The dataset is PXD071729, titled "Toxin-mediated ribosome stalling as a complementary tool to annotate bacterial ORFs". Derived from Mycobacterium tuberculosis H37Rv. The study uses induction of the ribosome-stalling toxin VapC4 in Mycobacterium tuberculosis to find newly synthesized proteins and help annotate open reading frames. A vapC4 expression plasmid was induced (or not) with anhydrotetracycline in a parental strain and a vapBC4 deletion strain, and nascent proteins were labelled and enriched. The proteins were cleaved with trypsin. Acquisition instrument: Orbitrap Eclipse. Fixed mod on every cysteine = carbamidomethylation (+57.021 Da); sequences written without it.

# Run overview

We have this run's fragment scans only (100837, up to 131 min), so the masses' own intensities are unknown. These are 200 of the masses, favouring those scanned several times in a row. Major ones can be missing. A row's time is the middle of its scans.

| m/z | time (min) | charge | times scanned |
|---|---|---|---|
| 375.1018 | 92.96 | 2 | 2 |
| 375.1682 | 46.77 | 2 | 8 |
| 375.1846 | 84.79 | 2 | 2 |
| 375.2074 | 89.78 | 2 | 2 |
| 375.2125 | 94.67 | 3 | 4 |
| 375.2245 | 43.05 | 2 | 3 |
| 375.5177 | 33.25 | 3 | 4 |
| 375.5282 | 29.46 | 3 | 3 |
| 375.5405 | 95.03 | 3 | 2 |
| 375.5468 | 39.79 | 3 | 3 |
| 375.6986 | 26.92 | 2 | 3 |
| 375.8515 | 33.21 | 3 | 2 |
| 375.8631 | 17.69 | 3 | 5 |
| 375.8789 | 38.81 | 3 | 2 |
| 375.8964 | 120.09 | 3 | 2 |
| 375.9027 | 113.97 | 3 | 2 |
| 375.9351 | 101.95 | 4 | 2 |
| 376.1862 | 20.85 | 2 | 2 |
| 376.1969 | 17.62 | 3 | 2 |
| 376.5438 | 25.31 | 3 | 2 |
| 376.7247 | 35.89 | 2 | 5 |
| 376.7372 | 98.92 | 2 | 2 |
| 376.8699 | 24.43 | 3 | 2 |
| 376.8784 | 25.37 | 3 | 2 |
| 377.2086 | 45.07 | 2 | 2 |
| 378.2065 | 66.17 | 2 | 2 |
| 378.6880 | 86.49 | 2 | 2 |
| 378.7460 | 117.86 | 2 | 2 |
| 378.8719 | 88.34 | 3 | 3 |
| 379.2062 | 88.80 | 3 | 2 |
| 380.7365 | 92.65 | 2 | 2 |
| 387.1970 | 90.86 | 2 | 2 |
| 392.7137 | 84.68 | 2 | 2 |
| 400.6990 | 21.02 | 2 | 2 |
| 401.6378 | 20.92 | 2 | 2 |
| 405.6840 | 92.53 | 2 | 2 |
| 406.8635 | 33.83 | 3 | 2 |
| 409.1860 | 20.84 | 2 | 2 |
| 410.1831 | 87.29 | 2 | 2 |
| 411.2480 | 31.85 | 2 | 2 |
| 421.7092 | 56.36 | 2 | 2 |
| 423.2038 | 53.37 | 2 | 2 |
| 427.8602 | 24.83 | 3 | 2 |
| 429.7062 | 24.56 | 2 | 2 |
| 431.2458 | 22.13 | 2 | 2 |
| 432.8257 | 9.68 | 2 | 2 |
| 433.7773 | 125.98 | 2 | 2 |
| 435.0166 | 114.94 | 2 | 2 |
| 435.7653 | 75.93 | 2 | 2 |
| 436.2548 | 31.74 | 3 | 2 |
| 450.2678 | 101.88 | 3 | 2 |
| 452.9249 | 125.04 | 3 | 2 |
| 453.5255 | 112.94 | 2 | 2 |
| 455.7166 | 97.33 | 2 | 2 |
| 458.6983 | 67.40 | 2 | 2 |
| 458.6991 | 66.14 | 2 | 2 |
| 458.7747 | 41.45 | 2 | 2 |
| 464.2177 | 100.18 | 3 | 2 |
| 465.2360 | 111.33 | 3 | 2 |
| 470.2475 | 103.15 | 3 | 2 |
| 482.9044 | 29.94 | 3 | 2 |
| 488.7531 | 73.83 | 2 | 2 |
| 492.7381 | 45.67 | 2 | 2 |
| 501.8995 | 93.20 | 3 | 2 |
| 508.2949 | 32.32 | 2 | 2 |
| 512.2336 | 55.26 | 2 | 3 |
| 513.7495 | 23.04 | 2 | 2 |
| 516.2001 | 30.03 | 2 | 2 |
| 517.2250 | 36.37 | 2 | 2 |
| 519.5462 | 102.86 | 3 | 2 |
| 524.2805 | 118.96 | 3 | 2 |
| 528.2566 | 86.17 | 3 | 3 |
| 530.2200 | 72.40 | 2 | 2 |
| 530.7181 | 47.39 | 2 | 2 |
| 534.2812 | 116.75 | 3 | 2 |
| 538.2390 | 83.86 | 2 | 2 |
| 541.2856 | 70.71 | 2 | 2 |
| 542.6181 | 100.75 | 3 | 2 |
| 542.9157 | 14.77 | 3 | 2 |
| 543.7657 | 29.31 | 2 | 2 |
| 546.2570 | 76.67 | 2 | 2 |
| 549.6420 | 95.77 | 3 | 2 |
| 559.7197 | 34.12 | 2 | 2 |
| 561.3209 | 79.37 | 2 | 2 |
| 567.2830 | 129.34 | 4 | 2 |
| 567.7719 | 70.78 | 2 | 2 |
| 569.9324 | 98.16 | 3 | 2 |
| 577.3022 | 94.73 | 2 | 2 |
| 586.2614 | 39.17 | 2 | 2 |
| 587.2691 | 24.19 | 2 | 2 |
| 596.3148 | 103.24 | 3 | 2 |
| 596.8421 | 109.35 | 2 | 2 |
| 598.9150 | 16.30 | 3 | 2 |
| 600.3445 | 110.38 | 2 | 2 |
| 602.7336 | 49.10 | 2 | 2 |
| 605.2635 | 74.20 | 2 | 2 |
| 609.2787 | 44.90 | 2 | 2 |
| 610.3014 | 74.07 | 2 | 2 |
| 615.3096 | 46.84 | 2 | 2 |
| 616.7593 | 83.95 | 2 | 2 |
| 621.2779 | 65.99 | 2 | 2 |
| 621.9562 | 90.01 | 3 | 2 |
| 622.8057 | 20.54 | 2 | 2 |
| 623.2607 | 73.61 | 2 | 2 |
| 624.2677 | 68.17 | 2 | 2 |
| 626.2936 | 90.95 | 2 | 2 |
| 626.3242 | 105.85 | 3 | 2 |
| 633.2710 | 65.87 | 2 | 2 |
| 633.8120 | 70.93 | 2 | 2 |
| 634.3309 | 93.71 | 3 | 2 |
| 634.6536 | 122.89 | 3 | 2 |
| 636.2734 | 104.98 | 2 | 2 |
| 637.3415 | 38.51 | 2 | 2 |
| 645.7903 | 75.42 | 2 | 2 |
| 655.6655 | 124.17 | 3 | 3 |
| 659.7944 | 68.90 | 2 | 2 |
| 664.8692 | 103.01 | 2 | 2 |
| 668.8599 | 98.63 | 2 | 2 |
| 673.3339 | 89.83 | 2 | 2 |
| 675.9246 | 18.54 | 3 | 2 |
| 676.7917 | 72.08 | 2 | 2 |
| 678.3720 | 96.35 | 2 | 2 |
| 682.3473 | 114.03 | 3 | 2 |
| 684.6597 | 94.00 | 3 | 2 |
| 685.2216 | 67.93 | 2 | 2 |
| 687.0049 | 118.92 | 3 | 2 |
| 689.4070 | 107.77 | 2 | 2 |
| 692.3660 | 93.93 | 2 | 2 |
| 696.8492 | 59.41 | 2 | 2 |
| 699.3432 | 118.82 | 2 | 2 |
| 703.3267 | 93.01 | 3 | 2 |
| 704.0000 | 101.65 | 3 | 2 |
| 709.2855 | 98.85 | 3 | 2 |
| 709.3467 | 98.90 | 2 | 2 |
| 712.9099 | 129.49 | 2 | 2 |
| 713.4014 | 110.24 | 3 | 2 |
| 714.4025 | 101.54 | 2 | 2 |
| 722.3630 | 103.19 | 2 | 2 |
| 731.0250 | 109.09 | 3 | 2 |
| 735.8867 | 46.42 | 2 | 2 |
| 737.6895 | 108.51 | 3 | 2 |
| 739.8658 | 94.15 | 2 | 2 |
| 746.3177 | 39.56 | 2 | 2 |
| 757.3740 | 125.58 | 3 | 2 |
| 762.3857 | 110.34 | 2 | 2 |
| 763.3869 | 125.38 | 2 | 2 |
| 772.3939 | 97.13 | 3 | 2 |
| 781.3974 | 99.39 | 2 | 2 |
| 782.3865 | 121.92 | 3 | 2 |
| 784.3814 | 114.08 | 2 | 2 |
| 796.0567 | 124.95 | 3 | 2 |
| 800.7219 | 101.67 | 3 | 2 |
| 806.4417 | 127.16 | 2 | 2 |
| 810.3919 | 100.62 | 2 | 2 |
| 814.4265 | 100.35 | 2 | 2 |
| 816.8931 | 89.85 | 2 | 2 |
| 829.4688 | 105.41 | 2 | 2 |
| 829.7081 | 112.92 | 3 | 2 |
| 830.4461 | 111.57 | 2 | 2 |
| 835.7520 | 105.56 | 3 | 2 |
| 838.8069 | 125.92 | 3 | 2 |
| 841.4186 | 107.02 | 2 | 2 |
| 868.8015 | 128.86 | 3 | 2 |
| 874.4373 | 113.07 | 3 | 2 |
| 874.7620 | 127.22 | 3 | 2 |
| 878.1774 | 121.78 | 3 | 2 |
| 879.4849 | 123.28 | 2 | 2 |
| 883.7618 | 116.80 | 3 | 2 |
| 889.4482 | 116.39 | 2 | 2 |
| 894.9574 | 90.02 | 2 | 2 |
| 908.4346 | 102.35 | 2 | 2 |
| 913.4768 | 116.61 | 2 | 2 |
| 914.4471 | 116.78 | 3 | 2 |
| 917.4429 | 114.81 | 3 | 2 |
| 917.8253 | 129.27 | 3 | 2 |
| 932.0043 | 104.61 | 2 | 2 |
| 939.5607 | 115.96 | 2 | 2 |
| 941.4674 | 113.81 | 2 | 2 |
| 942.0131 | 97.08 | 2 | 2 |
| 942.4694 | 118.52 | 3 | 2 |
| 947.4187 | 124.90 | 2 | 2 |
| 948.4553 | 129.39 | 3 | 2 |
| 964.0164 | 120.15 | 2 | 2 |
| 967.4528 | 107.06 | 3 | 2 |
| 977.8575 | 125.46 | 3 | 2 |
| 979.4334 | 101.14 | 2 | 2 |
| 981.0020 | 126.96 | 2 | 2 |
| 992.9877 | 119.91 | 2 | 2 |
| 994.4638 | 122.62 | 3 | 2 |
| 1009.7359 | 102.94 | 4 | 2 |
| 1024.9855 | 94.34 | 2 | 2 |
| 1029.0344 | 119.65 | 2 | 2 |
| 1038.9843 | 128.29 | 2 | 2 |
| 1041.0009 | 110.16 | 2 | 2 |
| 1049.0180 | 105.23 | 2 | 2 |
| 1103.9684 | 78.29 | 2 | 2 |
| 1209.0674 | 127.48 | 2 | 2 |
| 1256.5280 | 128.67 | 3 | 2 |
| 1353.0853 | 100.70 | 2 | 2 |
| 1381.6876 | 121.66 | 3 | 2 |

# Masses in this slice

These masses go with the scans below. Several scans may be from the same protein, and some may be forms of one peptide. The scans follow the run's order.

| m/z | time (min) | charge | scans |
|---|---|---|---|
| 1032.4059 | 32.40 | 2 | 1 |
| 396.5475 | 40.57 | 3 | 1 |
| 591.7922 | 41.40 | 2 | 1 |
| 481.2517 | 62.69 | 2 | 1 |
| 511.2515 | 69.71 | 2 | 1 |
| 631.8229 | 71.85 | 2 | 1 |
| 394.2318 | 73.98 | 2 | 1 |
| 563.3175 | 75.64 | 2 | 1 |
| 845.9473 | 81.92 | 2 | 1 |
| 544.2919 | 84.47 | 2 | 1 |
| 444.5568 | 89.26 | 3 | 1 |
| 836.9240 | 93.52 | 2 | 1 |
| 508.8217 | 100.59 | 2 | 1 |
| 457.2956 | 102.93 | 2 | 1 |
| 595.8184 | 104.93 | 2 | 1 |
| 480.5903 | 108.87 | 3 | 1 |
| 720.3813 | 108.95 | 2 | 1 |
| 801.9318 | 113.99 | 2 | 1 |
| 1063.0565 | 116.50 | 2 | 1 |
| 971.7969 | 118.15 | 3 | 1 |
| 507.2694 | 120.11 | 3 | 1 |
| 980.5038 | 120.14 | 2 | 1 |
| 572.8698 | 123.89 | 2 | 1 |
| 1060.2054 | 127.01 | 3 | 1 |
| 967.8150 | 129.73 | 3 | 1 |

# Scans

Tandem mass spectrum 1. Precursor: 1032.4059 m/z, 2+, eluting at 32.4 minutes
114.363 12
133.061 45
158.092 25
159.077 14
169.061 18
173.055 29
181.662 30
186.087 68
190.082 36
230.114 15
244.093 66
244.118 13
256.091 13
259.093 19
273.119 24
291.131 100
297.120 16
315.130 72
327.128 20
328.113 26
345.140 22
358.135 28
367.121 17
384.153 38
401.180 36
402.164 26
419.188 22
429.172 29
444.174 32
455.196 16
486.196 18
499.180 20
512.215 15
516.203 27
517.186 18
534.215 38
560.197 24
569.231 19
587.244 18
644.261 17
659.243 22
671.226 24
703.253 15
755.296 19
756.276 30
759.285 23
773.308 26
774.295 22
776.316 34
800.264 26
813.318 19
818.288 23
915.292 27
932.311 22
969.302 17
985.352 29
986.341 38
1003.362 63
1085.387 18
Peak identities: 133.06 y1 | 190.08 y2 | 291.13 y3 | 419.19 y4 | 534.22 y5 | 776.32 y8 | 186.09 b2 | 315.13 b3 | 444.17 b4 | 703.25 b7 | 1003.36 b10 | 173.06 y2-17 | 273.12 y3-18 | 401.18 y4-18 | 402.16 y4-17 | 516.20 y5-18 | 517.19 y5-17 | 587.24 y6-18 | 644.26 y7-18 | 759.29 y8-17 | 169.06 b2-17 | 297.12 b3-18 | 800.26 b8-18 | 915.29 b9-17 | 985.35 b10-18 | 986.34 b10-17 | 158.09 a2 | 159.08 int. TG | 230.11 int. QT | 244.09 int. DQ | 259.09 int. EE | 327.13 int. DQT-18 | 345.14 int. DQT | 358.14 int. DANG
Top hit: NAEESGDDNAVDANGADQTGN
Confidence in the match: high
From: DNA gyrase subunit A (gyrA, P9WG47)

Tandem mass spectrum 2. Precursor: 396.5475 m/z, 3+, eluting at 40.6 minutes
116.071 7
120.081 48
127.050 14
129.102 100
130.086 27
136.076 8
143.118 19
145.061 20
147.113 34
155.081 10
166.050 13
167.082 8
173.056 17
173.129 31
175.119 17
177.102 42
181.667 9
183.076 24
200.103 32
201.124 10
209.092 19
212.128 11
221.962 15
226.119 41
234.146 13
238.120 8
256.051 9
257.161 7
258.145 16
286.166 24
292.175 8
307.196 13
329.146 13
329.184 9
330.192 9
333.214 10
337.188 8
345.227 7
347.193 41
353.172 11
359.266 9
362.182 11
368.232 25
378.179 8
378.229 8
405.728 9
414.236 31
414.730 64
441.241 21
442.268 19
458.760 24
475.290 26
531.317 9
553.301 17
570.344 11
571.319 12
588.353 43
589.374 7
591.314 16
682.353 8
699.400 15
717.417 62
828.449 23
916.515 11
Peak identities: 147.11 y1 | 347.19 y3 | 475.29 y4 | 717.42 y6 | 916.52 y8 | 458.76 y8^2+ | 173.06 b2 | 129.10 y1-18 | 130.09 y1-17 | 258.15 y2-18 | 329.18 y3-18 | 699.40 y6-18 | 828.45 y7-17 | 414.24 y7-18^2+ | 414.73 y7-17^2+ | 145.06 a2 | 329.15 int. AQE | 442.27 int. ELKA
Top hit: DGVAQELKAEK
Confidence in the match: high
From: Dihydrolipoyl dehydrogenase (lpdC, P9WHH9)

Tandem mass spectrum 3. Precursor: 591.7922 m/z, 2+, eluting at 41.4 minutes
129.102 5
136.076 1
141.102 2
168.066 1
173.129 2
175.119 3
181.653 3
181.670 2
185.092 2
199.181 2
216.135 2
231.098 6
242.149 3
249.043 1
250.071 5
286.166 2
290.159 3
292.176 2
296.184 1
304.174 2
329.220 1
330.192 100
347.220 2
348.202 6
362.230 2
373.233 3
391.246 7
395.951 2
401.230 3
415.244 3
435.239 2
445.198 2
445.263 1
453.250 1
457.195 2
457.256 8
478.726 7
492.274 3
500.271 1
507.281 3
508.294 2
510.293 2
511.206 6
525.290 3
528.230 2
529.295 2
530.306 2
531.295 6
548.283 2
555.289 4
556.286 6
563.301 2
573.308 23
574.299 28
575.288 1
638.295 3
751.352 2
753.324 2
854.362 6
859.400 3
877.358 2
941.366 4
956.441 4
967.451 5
Peak identities: 175.12 y1 | 638.30 y5 | 753.32 y6 | 854.36 y7 | 967.45 y8 | 548.28 y9^2+ | 216.14 b2 | 329.22 b3
Top hit: SKLTDFDSNR
Confidence in the match: fairly high
From: DNA gyrase subunit A (gyrA, P9WG47)

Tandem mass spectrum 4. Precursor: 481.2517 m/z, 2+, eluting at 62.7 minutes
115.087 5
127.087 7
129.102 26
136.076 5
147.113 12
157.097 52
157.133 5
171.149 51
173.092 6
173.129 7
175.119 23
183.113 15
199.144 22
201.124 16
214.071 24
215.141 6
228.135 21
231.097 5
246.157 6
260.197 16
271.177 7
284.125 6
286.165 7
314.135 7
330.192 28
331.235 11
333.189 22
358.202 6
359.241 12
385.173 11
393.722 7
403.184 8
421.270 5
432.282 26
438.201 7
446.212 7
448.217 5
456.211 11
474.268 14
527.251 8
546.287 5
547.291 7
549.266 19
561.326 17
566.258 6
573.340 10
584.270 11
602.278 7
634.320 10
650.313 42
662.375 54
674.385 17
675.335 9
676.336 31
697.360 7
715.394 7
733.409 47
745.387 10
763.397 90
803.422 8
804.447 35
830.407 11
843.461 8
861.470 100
Peak identities: 175.12 y1 | 246.16 y2 | 359.24 y3 | 474.27 y4 | 573.34 y5 | 674.39 y6 | 803.42 y7
Top hit: ASETVDIAR
Confidence in the match: fairly high
From: DNA gyrase subunit A (gyrA, P9WG47)
Another precursor seems to contribute: VGAATETALK, 2+, precursor 480.77. Ions: 147.11 y1 | 157.10 b2 | 228.14 b3 | 260.20 y2 | 331.24 y3 | 432.28 y4 | 561.33 y5 | 662.38 y6 | 733.41 y7 | 804.45 y8 | 861.47 y9

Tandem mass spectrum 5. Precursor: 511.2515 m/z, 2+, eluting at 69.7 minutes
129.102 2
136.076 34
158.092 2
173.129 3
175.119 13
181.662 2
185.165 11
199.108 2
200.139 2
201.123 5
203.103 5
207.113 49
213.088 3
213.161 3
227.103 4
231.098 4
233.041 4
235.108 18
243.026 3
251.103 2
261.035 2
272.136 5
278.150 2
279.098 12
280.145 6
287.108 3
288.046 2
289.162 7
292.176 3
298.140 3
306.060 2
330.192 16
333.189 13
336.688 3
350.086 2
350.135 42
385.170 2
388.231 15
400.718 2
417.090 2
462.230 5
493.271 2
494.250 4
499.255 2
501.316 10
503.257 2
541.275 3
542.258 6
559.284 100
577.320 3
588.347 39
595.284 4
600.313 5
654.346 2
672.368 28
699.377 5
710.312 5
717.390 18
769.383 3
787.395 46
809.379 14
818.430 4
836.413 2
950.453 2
Peak identities: 175.12 y1 | 333.19 y3 | 462.23 y4 | 559.28 y5 | 280.15 y5^2+ | 672.37 y6 | 336.69 y6^2+ | 787.40 y7 | 950.45 y8 | 235.11 b2 | 350.14 b3 | 158.09 y1-17 | 541.28 y5-18 | 769.38 y7-18 | 542.26 b5-18 | 207.11 a2 | 199.11 int. PE-28 | 227.10 int. PE | 251.10 int. YD-28 | 279.10 int. YD | 298.14 int. PEA | 385.17 int. PEAS | 136.08 imm Y
Top hit: AYDLPEASR
Confidence in the match: high
From: DNA gyrase subunit A (gyrA, P9WG47)

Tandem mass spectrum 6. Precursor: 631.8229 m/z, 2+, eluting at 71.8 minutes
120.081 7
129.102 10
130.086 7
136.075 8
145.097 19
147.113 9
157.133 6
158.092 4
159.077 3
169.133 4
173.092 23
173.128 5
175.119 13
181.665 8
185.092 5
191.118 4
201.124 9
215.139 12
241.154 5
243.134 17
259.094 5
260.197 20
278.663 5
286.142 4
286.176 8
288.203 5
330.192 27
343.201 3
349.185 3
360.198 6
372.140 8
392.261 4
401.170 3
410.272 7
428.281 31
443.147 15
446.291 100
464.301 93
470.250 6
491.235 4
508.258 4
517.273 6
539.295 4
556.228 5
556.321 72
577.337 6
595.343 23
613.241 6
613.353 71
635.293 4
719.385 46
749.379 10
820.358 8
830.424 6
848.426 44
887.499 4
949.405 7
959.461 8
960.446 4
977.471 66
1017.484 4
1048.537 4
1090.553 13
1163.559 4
Peak identities: 175.12 y1 | 360.20 y3 | 556.32 y5 | 278.66 y5^2+ | 719.39 y6 | 848.43 y7 | 977.47 y8 | 1090.55 y9 | 173.09 b2 | 286.18 b3 | 158.09 y1-17 | 539.30 y5-17 | 959.46 y8-18 | 960.45 y8-17 | 145.10 a2 | 136.08 imm Y
Top hit: TAIEEYPVQGR
Confidence in the match: high
From: DNA gyrase subunit A (gyrA, P9WG47)

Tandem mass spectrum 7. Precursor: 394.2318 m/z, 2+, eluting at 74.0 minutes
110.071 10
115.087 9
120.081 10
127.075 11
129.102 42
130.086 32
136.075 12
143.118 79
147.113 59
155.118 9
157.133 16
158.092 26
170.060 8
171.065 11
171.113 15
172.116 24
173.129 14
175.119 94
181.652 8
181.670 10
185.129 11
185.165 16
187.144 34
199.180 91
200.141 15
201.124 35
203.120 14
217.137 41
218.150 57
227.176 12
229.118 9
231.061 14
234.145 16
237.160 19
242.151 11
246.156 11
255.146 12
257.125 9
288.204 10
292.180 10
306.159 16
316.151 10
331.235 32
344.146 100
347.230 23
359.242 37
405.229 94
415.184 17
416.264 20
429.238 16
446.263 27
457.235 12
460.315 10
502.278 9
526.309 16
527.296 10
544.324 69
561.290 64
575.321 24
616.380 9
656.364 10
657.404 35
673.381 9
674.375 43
Peak identities: 147.11 y1 | 218.15 y2 | 331.24 y3 | 446.26 y4 | 561.29 y5 | 674.38 y6 | 227.18 b2 | 457.24 b4 | 129.10 y1-18 | 130.09 y1-17 | 200.14 y2-18 | 201.12 y2-17 | 429.24 y4-17 | 656.36 y6-18 | 199.18 a2 | 344.15 int. IDD | 415.18 int. DDLA
Top hit: IIDDLAK
Confidence in the match: high
From: DNA gyrase subunit A (gyrA, P9WG47)

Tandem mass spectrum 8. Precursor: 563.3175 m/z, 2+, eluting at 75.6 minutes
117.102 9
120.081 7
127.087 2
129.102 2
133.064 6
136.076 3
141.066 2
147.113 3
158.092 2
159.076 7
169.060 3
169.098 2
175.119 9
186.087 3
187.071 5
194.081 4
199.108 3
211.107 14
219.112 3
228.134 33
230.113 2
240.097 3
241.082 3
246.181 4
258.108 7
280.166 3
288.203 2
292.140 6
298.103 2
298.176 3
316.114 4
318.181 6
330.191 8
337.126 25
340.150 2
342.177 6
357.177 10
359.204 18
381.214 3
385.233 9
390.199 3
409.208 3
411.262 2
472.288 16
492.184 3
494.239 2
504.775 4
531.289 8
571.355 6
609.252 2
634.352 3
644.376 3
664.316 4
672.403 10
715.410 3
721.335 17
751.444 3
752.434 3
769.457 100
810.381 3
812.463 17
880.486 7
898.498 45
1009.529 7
Peak identities: 175.12 y1 | 359.20 y3 | 472.29 y4 | 571.36 y5 | 672.40 y6 | 769.46 y7 | 385.23 y7^2+ | 898.50 y8 | 228.13 b2 | 357.18 b3 | 158.09 y1-17 | 342.18 y3-17 | 751.44 y7-18 | 752.43 y7-17 | 880.49 y8-18 | 1009.53 y9-17 | 504.78 y9-18^2+ | 211.11 b2-17 | 340.15 b3-17 | 199.11 int. PT | 230.11 int. QE-28 | 240.10 int. QE-18 | 258.11 int. QE | 280.17 int. PTV-18 | 298.18 int. PTV | 411.26 int. PTVL
Top hit: VQEPTVLPSR
Confidence in the match: high
From: DNA gyrase subunit A (gyrA, P9WG47)
Another precursor seems to contribute: ANEPAIGAIDR, 2+, precursor 563.80. Ions: 186.09 b2 | 531.29 y5 | 644.38 y6 | 715.41 y7 | 812.46 y8

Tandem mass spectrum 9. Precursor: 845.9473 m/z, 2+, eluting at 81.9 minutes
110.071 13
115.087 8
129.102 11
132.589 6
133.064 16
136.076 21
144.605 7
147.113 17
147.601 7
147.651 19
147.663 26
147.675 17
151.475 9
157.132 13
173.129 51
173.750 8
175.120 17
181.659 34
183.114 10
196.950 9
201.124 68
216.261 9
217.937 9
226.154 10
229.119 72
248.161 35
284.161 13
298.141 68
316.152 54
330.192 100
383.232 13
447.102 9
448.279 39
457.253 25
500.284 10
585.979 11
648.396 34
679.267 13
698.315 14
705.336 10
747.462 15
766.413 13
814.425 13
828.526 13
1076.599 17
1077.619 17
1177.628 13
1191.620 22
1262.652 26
Peak identities: 147.11 y1 | 248.16 y2 | 448.28 y4 | 648.40 y6 | 747.46 y7 | 1076.60 y11 | 1191.62 y12 | 1262.65 y13 | 229.12 b2 | 316.15 b3 | 129.10 y1-18 | 298.14 b3-18 | 201.12 a2
Top hit: VESIADGGSQVTVTVTK
Confidence in the match: high
From: Dihydrolipoyl dehydrogenase (lpdC, P9WHH9)

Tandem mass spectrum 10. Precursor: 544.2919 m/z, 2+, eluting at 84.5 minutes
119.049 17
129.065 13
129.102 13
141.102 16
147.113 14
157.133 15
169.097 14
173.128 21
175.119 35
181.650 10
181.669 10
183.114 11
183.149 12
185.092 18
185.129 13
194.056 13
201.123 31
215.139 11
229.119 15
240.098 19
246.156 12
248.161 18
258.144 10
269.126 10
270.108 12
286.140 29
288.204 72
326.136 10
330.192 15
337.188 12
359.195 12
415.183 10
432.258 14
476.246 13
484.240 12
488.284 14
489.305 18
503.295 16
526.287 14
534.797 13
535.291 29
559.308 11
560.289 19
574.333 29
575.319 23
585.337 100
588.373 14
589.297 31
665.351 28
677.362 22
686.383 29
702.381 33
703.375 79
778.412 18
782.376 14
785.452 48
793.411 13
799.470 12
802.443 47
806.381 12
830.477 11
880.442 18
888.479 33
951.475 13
Peak identities: 175.12 y1 | 288.20 y2 | 589.30 y5 | 702.38 y6 | 888.48 y8 | 269.13 b3-18 | 270.11 b3-17 | 782.38 b8-18 | 535.29 precursor-18^2+ | 258.14 int. ASV | 415.18 int. LGED
Top hit: QASVLGEDIR
Confidence in the match: fairly high
Alternatives: DGLVEASGALR [very low]
The fragments do not clearly separate these candidates.
From: Ferrochelatase Che1 (che1, P71751)
Another precursor seems to contribute: EVDVAPAASGAPHAAGGR, 3+, precursor 544.94. Ions: 229.12 b2 | 665.35 y7 | 793.41 y9 | 880.44 y10 | 951.48 y11

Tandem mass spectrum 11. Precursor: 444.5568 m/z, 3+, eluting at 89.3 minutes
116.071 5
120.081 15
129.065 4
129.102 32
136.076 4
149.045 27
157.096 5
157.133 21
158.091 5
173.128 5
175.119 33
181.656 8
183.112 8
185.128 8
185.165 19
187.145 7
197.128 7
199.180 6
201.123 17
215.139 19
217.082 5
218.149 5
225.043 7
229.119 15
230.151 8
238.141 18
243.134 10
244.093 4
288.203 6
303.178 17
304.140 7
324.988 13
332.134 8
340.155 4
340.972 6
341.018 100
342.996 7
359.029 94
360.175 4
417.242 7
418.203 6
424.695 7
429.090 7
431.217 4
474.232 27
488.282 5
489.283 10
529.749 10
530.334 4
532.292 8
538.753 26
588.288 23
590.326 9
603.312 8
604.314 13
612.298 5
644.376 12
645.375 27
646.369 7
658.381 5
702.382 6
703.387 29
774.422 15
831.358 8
Peak identities: 175.12 y1 | 238.14 y4^2+ | 360.18 y6^2+ | 424.70 y7^2+ | 474.23 y8^2+ | 538.75 y9^2+ | 588.29 y10^2+ | 157.10 b2 | 158.09 y1-17 | 831.36 y7-17 | 529.75 y9-18^2+ | 129.10 a2
Top hit: GVVEVEEDSRGR
Confidence in the match: high
From: DNA gyrase subunit A (gyrA, P9WG47)

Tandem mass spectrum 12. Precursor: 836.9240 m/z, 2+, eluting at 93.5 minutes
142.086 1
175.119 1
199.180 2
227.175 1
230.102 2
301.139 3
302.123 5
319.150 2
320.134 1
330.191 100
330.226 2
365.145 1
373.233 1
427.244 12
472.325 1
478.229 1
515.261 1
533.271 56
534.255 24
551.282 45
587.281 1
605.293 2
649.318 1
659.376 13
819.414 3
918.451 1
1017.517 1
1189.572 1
Peak identities: 175.12 y1 | 472.33 y4 | 918.45 y8 | 1017.52 y9 | 1189.57 y11 | 227.18 b2 | 199.18 a2
Top hit: IIAADGDVSDEDLIAR
Confidence in the match: fairly high
From: DNA gyrase subunit A (gyrA, P9WG47)

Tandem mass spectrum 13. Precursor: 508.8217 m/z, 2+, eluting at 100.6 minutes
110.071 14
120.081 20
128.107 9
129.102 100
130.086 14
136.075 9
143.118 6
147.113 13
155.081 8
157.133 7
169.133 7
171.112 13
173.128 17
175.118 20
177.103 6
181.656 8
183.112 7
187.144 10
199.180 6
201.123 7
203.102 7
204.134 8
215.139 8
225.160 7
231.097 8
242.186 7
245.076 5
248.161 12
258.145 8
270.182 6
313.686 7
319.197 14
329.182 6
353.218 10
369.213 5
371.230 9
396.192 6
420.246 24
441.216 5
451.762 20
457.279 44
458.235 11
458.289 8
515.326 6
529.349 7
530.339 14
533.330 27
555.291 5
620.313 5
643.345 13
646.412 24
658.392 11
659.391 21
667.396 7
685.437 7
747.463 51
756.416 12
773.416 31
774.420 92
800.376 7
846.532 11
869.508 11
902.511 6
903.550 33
Peak identities: 147.11 y1 | 248.16 y2 | 319.20 y3 | 420.25 y4 | 533.33 y5 | 646.41 y6 | 747.46 y7 | 846.53 y8 | 903.55 y9 | 171.11 b2 | 270.18 b3 | 371.23 b4 | 129.10 y1-18 | 130.09 y1-17 | 515.33 y5-18 | 353.22 b4-18 | 143.12 a2 | 242.19 a3 | 258.15 int. GVT
Top hit: LGVTILTATK
Confidence in the match: high
From: Dihydrolipoyl dehydrogenase (lpdC, P9WHH9)

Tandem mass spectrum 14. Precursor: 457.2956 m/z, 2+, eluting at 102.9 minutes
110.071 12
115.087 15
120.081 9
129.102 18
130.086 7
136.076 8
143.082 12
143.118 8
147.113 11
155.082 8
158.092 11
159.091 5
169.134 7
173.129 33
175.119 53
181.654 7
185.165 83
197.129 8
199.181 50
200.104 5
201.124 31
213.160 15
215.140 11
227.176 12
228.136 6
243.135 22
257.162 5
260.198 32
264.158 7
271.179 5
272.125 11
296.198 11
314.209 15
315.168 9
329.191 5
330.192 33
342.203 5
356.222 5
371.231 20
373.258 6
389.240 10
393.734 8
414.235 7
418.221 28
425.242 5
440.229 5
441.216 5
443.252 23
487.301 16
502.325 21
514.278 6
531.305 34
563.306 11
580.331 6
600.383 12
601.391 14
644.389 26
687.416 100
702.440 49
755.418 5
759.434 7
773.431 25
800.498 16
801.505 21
Peak identities: 175.12 y1 | 373.26 y3 | 487.30 y4 | 600.38 y5 | 687.42 y6 | 800.50 y7 | 227.18 b2 | 314.21 b3 | 158.09 y1-17 | 257.16 y2-17 | 296.20 b3-18 | 199.18 a2 | 315.17 int. SLN | 414.24 int. SLNV
Top hit: LLSLNVVR
Confidence in the match: high
From: DNA gyrase subunit A (gyrA, P9WG47)
Another precursor seems to contribute: LVTVIELK, 2+, precursor 457.80. Ions: 147.11 y1 | 213.16 b2 | 260.20 y2 | 389.24 y3 | 502.33 y4 | 601.39 y5 | 702.44 y6 | 801.51 y7

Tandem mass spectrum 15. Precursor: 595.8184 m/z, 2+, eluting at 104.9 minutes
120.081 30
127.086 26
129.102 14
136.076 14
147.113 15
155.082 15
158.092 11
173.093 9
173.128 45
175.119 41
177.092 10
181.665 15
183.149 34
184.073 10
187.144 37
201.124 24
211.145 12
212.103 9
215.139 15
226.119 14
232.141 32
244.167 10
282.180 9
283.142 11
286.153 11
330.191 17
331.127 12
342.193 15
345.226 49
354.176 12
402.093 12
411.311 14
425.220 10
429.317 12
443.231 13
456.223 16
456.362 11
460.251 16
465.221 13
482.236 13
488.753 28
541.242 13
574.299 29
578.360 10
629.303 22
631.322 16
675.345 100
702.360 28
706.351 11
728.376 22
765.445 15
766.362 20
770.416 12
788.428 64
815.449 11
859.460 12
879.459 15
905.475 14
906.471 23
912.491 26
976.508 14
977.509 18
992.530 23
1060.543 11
Peak identities: 175.12 y1 | 766.36 y6 | 976.51 y8 | 488.75 y8^2+ | 215.14 b2 | 158.09 y1-17 | 631.32 y5-64 | 702.36 y6-64 | 815.45 y7-64 | 187.14 a2
Top hit: LTPLAM(ox)EMLR
Confidence in the match: medium
Alternatives: LTPLAMEM(ox)LR [very low]
The doubt is over which residue is modified.
From: DNA gyrase subunit A (gyrA, P9WG47)
Another precursor seems to contribute: GPGAAQFVNSALTNDLGR, 3+, precursor 596.64. Ions: 155.08 b2 | 212.10 b3 | 232.14 y2 | 283.14 b4 | 345.23 y3 | 354.18 b5 | 460.25 y4 | 482.24 b6 | 574.30 y5 | 629.30 b7 | 675.35 y6 | 728.38 b8 | 788.43 y7 | 859.46 y8 | 1060.54 y10

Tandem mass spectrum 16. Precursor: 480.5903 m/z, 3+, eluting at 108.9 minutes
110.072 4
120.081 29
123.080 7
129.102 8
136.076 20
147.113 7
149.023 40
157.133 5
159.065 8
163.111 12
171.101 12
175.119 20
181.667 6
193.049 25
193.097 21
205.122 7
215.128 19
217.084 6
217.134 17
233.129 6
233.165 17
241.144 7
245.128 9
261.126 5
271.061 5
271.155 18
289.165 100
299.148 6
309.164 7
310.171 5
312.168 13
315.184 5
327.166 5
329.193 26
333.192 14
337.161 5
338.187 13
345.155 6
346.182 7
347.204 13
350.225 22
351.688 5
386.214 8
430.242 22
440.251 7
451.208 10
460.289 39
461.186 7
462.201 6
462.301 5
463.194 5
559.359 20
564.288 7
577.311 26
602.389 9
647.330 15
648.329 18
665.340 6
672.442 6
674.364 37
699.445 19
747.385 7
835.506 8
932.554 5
Peak identities: 175.12 y1 | 347.20 y3 | 460.29 y4 | 559.36 y5 | 672.44 y6 | 835.51 y7 | 932.55 y8 | 329.19 y3-18 | 193.10 a2 | 136.08 imm Y
Top hit: GYTDAPYLVLATR
Confidence in the match: high
From: DNA gyrase subunit A (gyrA, P9WG47)
Another precursor seems to contribute: AAGHNITVPFTPGR, 3+, precursor 479.92. Ions: 337.16 b4 | 430.24 y4 | 451.21 b5 | 564.29 b6 | 577.31 y5 | 665.34 b7 | 674.36 y6

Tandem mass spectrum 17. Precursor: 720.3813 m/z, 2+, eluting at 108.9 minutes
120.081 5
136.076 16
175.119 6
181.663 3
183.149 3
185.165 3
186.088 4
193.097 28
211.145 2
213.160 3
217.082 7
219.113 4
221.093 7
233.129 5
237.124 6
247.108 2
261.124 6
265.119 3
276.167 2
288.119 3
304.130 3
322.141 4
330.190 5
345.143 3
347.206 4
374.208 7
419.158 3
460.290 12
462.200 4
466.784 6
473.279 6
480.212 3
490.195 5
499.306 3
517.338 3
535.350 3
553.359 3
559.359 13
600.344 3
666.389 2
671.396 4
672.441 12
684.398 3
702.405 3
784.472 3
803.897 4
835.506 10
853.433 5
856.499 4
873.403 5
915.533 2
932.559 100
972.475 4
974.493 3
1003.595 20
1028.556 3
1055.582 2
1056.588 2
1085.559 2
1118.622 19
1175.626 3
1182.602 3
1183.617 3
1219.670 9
Same neutral mass as scan 16, at another charge and at about the same time. Recurring here: that scan's y1, y3, y4, y5, y6, y7 and y8.
Peak identities: 175.12 y1 | 276.17 y2 | 347.21 y3 | 460.29 y4 | 559.36 y5 | 672.44 y6 | 835.51 y7 | 932.56 y8 | 466.78 y8^2+ | 1003.60 y9 | 1118.62 y10 | 1219.67 y11 | 221.09 b2 | 322.14 b3 | 915.53 y8-17 | 304.13 b3-18 | 419.16 b4-18 | 490.20 b5-18 | 193.10 a2 | 185.17 int. LV-28 | 213.16 int. LV | 217.08 int. TD | 233.13 int. PY-28 | 237.12 int. YT-28 | 247.11 int. YT-18 | 261.12 int. PY | 265.12 int. YT | 288.12 int. TDA | 374.21 int. PYL | 473.28 int. PYLV | 136.08 imm Y
Top hit: GYTDAPYLVLATR
Confidence in the match: high
From: DNA gyrase subunit A (gyrA, P9WG47)

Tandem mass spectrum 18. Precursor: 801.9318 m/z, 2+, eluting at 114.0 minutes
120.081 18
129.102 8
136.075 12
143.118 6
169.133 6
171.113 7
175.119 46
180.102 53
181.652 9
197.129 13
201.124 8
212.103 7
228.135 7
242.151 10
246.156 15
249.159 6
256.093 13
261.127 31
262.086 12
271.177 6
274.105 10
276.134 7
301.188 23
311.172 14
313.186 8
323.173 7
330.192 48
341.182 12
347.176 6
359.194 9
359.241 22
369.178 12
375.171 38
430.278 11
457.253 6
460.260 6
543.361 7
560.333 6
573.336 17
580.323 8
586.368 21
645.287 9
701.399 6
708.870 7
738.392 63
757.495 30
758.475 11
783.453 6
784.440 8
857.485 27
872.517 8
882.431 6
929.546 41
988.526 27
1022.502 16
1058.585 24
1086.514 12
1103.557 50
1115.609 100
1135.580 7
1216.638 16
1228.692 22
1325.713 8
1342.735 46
Peak identities: 175.12 y1 | 246.16 y2 | 359.24 y3 | 430.28 y4 | 543.36 y5 | 757.50 y7 | 872.52 y8 | 929.55 y9 | 1058.59 y10 | 1115.61 y11 | 1228.69 y12 | 1342.74 y13 | 261.13 b2 | 375.17 b3 | 1325.71 y13-17 | 197.13 b2-64 | 311.17 b3-64 | 347.18 a3
Top hit: LM(ox)NLGEGDTLLAIAR
Confidence in the match: high
From: DNA gyrase subunit A (gyrA, P9WG47)
Another precursor seems to contribute: EGSLIDMGVDQGLIR, 2+, precursor 801.91. Ions: 274.11 b3 | 586.37 y5 | 701.40 y6 | 857.49 y8 | 988.53 y9 | 1103.56 y10 | 1216.64 y11

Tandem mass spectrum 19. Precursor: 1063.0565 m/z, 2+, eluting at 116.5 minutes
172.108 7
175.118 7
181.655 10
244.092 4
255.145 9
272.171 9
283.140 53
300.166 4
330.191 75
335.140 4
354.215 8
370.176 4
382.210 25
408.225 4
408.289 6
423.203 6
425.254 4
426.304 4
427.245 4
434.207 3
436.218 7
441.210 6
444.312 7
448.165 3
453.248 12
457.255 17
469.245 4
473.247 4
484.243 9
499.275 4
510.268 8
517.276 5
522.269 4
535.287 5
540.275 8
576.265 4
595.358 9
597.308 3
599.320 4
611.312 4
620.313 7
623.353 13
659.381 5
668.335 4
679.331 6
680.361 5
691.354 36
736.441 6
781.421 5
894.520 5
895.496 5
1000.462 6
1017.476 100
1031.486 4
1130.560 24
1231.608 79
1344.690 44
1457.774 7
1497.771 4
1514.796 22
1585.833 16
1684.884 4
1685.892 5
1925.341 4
Peak identities: 175.12 y1 | 272.17 y2 | 473.25 y5 | 620.31 y6 | 691.35 y7 | 1017.48 y10 | 1130.56 y11 | 1231.61 y12 | 1344.69 y13 | 1457.77 y14 | 1514.80 y15 | 1585.83 y16 | 441.21 b5 | 540.28 b6 | 611.31 b7 | 668.34 b8 | 781.42 b9 | 255.15 y2-17 | 1497.77 y15-17 | 423.20 b5-18 | 522.27 b6-18 | 283.14 int. PGQ | 382.21 int. PGQV | 453.25 int. PGQVA | 510.27 int. PGQVAG
Top hit: ASPGQVAGLITLPNDAFGGSPR
Confidence in the match: high
From: PPE family protein PPE2 (PPE2, P9WI47)

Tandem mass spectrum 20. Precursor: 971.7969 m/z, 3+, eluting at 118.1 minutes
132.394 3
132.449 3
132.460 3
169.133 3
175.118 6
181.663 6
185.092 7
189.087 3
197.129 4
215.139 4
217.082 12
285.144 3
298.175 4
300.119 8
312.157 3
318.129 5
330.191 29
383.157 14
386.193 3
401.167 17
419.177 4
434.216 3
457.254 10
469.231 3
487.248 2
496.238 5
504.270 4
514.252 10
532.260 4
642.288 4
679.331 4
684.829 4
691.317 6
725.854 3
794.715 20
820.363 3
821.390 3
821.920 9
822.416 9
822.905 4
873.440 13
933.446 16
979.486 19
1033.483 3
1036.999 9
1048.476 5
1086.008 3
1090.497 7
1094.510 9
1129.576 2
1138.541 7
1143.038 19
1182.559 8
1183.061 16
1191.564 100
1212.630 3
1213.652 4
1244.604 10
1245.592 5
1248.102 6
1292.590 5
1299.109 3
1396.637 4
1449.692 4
Peak identities: 175.12 y1 | 434.22 y3 | 691.32 y5 | 820.36 y6 | 933.45 y7 | 1048.48 y8 | 1244.60 y10 | 821.92 y13^2+ | 979.49 y16^2+ | 1037.00 y17^2+ | 1094.51 y18^2+ | 1143.04 y19^2+ | 1191.56 y20^2+ | 1248.10 y21^2+ | 217.08 b2 | 318.13 b3 | 419.18 b4 | 532.26 b5 | 1086.01 y18-17^2+ | 1182.56 y20-18^2+ | 1183.06 y20-17^2+ | 300.12 b3-18 | 401.17 b4-18 | 514.25 b5-18 | 189.09 a2 | 169.13 int. PV-28 | 197.13 int. PV | 215.14 int. TL | 312.16 int. PVD | 822.42 y13^2+ isotope
Top hit: TDTTLPPDDSLDRIEPVDIEQEMQR
Confidence in the match: fairly high
Alternatives: TDTTLPPDDSLDRIEPVDIQQEMER [very low]
The fragments do not clearly separate these candidates.
From: DNA gyrase subunit A (gyrA, P9WG47)

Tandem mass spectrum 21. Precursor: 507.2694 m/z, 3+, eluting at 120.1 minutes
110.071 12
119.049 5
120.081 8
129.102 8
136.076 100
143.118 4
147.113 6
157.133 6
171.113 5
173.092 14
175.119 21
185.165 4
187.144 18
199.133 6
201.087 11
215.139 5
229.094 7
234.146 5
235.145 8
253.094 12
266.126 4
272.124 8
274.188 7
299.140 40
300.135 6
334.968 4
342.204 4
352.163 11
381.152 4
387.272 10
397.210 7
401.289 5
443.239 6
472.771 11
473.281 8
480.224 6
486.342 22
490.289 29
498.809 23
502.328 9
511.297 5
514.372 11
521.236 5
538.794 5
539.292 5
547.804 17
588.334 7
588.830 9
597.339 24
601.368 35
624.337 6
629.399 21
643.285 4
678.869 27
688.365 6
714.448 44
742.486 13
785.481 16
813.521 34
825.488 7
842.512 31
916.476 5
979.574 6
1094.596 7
Peak identities: 175.12 y1 | 274.19 y2 | 387.27 y3 | 486.34 y4 | 601.37 y5 | 714.45 y6 | 842.51 y7 | 979.57 y8 | 490.29 y8^2+ | 1094.60 y9 | 547.80 y9^2+ | 597.34 y10^2+ | 678.87 y11^2+ | 825.49 y7-17 | 538.79 y9-18^2+ | 539.29 y9-17^2+ | 588.33 y10-18^2+ | 588.83 y10-17^2+ | 299.14 a2 | 253.09 int. DH | 266.13 int. HQ | 352.16 int. VDH | 381.15 int. DHQ | 480.22 int. VDHQ | 110.07 imm H | 136.08 imm Y
Top hit: YYVDHQLDVIVR
Confidence in the match: high
From: DNA gyrase subunit A (gyrA, P9WG47)

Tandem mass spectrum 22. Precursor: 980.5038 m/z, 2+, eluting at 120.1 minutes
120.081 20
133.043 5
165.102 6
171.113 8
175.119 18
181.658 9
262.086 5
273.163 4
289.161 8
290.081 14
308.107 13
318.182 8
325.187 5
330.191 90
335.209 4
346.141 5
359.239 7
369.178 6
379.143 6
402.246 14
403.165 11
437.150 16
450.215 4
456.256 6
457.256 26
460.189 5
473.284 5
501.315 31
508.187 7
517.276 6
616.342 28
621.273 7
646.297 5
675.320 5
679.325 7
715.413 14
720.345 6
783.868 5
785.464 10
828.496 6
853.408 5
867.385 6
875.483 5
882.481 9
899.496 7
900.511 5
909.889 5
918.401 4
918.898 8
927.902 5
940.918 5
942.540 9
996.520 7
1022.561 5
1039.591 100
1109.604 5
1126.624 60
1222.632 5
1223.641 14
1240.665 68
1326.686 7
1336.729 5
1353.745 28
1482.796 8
Peak identities: 175.12 y1 | 289.16 y2 | 402.25 y3 | 501.32 y4 | 616.34 y5 | 715.41 y6 | 828.50 y7 | 942.54 y8 | 1039.59 y9 | 1126.62 y10 | 1240.67 y11 | 1353.75 y12 | 1482.80 y13 | 171.11 b2 | 318.18 b3 | 720.35 b6 | 1022.56 y9-17 | 1109.60 y10-17 | 1223.64 y11-17 | 1336.73 y12-17 | 262.09 int. CE-28 | 290.08 int. CE | 308.11 int. FC | 325.19 int. PNL | 379.14 int. AFC | 403.17 int. CEL | 437.15 int. FCE | 508.19 int. AFCE | 120.08 imm F | 133.04 imm C(cam)
Top hit: VAFCELNSPNLVDVLNR
Confidence in the match: high
From: Ferrochelatase Che1 (che1, P71751)

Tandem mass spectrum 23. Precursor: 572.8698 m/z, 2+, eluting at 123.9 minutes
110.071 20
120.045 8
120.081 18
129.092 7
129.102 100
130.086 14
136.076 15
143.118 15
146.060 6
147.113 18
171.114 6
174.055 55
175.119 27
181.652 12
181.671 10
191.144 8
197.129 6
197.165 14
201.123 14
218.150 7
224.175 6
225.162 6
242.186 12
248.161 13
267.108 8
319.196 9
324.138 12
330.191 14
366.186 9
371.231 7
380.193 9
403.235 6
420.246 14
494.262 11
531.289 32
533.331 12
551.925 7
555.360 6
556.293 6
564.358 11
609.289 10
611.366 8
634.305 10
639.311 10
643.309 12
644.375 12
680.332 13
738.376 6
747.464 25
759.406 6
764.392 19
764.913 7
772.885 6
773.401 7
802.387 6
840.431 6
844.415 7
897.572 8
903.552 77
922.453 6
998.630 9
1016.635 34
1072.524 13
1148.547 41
Compared with scan 13, the neutral mass is about 128.10 Da heavier. The peaks in common include scan 13's y1, y2, y3, y4, y5, y7 and y9.
Peak identities: 147.11 y1 | 248.16 y2 | 319.20 y3 | 420.25 y4 | 533.33 y5 | 747.46 y7 | 903.55 y9 | 1016.64 y10 | 242.19 b2 | 897.57 b9 | 998.63 b10 | 129.10 y1-18 | 130.09 y1-17 | 224.18 b2-18 | 225.16 b2-17 | 564.36 precursor-17^2+ | 371.23 int. LGVT
Top hit: KLGVTILTATK
Confidence in the match: high
From: Dihydrolipoyl dehydrogenase (lpdC, P9WHH9)
Another precursor seems to contribute: TSVDRLDGLDLGALDR, 3+, precursor 572.64. Ions: 175.12 y1 | 531.29 y5 | 644.38 y6 | 844.42 b8 | 1072.52 b10

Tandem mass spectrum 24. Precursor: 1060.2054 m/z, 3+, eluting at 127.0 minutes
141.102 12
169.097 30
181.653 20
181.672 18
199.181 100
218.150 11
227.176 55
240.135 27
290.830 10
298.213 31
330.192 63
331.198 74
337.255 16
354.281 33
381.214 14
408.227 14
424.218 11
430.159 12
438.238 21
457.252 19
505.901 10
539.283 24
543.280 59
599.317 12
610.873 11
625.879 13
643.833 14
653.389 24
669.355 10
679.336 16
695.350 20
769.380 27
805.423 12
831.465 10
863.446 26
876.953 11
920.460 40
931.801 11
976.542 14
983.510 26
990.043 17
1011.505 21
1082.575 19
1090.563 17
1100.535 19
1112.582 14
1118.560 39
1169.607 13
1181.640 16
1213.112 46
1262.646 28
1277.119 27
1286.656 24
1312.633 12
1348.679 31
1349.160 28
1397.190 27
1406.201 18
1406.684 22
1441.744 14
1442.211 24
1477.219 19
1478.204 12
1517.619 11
Peak identities: 218.15 y2 | 381.21 y3 | 438.24 y4 | 539.28 y5 | 769.38 y7 | 983.51 y9 | 1082.58 y10 | 1181.64 y11 | 227.18 b2 | 298.21 b3 | 199.18 a2
Top hit: IIAADGDVSDEDLIAREDVVVTITETGYAK
Confidence in the match: fairly high
From: DNA gyrase subunit A (gyrA, P9WG47)

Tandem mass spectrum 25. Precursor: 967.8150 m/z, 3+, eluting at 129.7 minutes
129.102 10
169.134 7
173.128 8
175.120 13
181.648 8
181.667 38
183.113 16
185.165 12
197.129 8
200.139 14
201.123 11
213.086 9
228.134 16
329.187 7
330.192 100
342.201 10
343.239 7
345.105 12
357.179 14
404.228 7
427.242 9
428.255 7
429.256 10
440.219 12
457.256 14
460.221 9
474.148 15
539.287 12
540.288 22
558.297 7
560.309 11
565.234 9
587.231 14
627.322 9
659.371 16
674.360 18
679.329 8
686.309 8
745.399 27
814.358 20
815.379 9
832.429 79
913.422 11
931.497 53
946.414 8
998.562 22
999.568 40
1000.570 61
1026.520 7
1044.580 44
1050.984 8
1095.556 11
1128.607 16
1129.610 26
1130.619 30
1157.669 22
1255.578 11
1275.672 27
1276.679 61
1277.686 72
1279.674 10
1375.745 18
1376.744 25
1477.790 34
Peak identities: 175.12 y1 | 560.31 y5 | 674.36 y6 | 745.40 y7 | 832.43 y8 | 931.50 y9 | 1044.58 y10 | 1157.67 y11 | 345.11 b3 | 474.15 b4 | 587.23 b5 | 686.31 b6 | 814.36 b8 | 913.42 b9 | 1026.52 b10 | 1255.58 b12-18 | 228.13 int. VGA | 342.20 int. ELV | 460.22 int. VLCS
Top hit: DNDELVGAVLCSAGDDLLLVSANGQSIR
Confidence in the match: high
From: DNA gyrase subunit A (gyrA, P9WG47)

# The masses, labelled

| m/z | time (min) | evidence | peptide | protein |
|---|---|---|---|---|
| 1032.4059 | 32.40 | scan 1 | NAEESGDDNAVDANGADQTGN | gyrA |
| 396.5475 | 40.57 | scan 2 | DGVAQELKAEK | lpdC |
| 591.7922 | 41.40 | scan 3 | SKLTDFDSNR | gyrA |
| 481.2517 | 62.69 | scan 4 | ASETVDIAR | gyrA |
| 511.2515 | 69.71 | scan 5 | AYDLPEASR | gyrA |
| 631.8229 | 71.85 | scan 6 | TAIEEYPVQGR | gyrA |
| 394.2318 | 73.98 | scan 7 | IIDDLAK | gyrA |
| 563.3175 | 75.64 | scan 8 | VQEPTVLPSR | gyrA |
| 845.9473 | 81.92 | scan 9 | VESIADGGSQVTVTVTK | lpdC |
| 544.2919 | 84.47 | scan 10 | QASVLGEDIR | che1 |
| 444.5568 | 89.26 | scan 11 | GVVEVEEDSRGR | gyrA |
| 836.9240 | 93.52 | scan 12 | IIAADGDVSDEDLIAR | gyrA |
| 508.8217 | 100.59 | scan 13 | LGVTILTATK | lpdC |
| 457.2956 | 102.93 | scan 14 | LLSLNVVR | gyrA |
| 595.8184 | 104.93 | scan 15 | LTPLAM(ox)EMLR (site uncertain) | gyrA |
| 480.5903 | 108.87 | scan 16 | GYTDAPYLVLATR | gyrA |
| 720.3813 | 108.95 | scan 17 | GYTDAPYLVLATR | gyrA |
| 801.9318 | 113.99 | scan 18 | LM(ox)NLGEGDTLLAIAR | gyrA |
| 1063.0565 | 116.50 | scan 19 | ASPGQVAGLITLPNDAFGGSPR | PPE2 |
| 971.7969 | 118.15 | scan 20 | TDTTLPPDDSLDRIEPVDIEQEMQR | gyrA |
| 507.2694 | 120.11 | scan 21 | YYVDHQLDVIVR | gyrA |
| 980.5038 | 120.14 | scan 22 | VAFCELNSPNLVDVLNR | che1 |
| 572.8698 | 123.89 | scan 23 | KLGVTILTATK | lpdC |
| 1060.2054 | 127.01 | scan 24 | IIAADGDVSDEDLIAREDVVVTITETGYAK | gyrA |
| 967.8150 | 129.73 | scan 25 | DNDELVGAVLCSAGDDLLLVSANGQSIR | gyrA |

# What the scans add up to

- Scans 1, 3, 4, 5, 6, 7, 8, 11, 12, 14, 15, 16, 17, 18, 20, 21, 24 and 25: 17 peptides of DNA gyrase subunit A (gyrA, P9WG47). These scans cover residues 2-26, 134-143, 160-169, 255-266, 364-375, 410-418, 451-457, 498-527, 581-589, 616-628, 635-644, 655-682, 711-718, 735-745 and 803-838 of its 838 residues.
- Scans 2, 9, 13 and 23: 4 peptides of Dihydrolipoyl dehydrogenase (lpdC, P9WHH9). These scans cover residues 224-262 of its 464 residues.
- Scans 10 and 22: 2 peptides of Ferrochelatase Che1 (che1, P71751). These scans cover residues 82-98 and 135-144 of its 281 residues.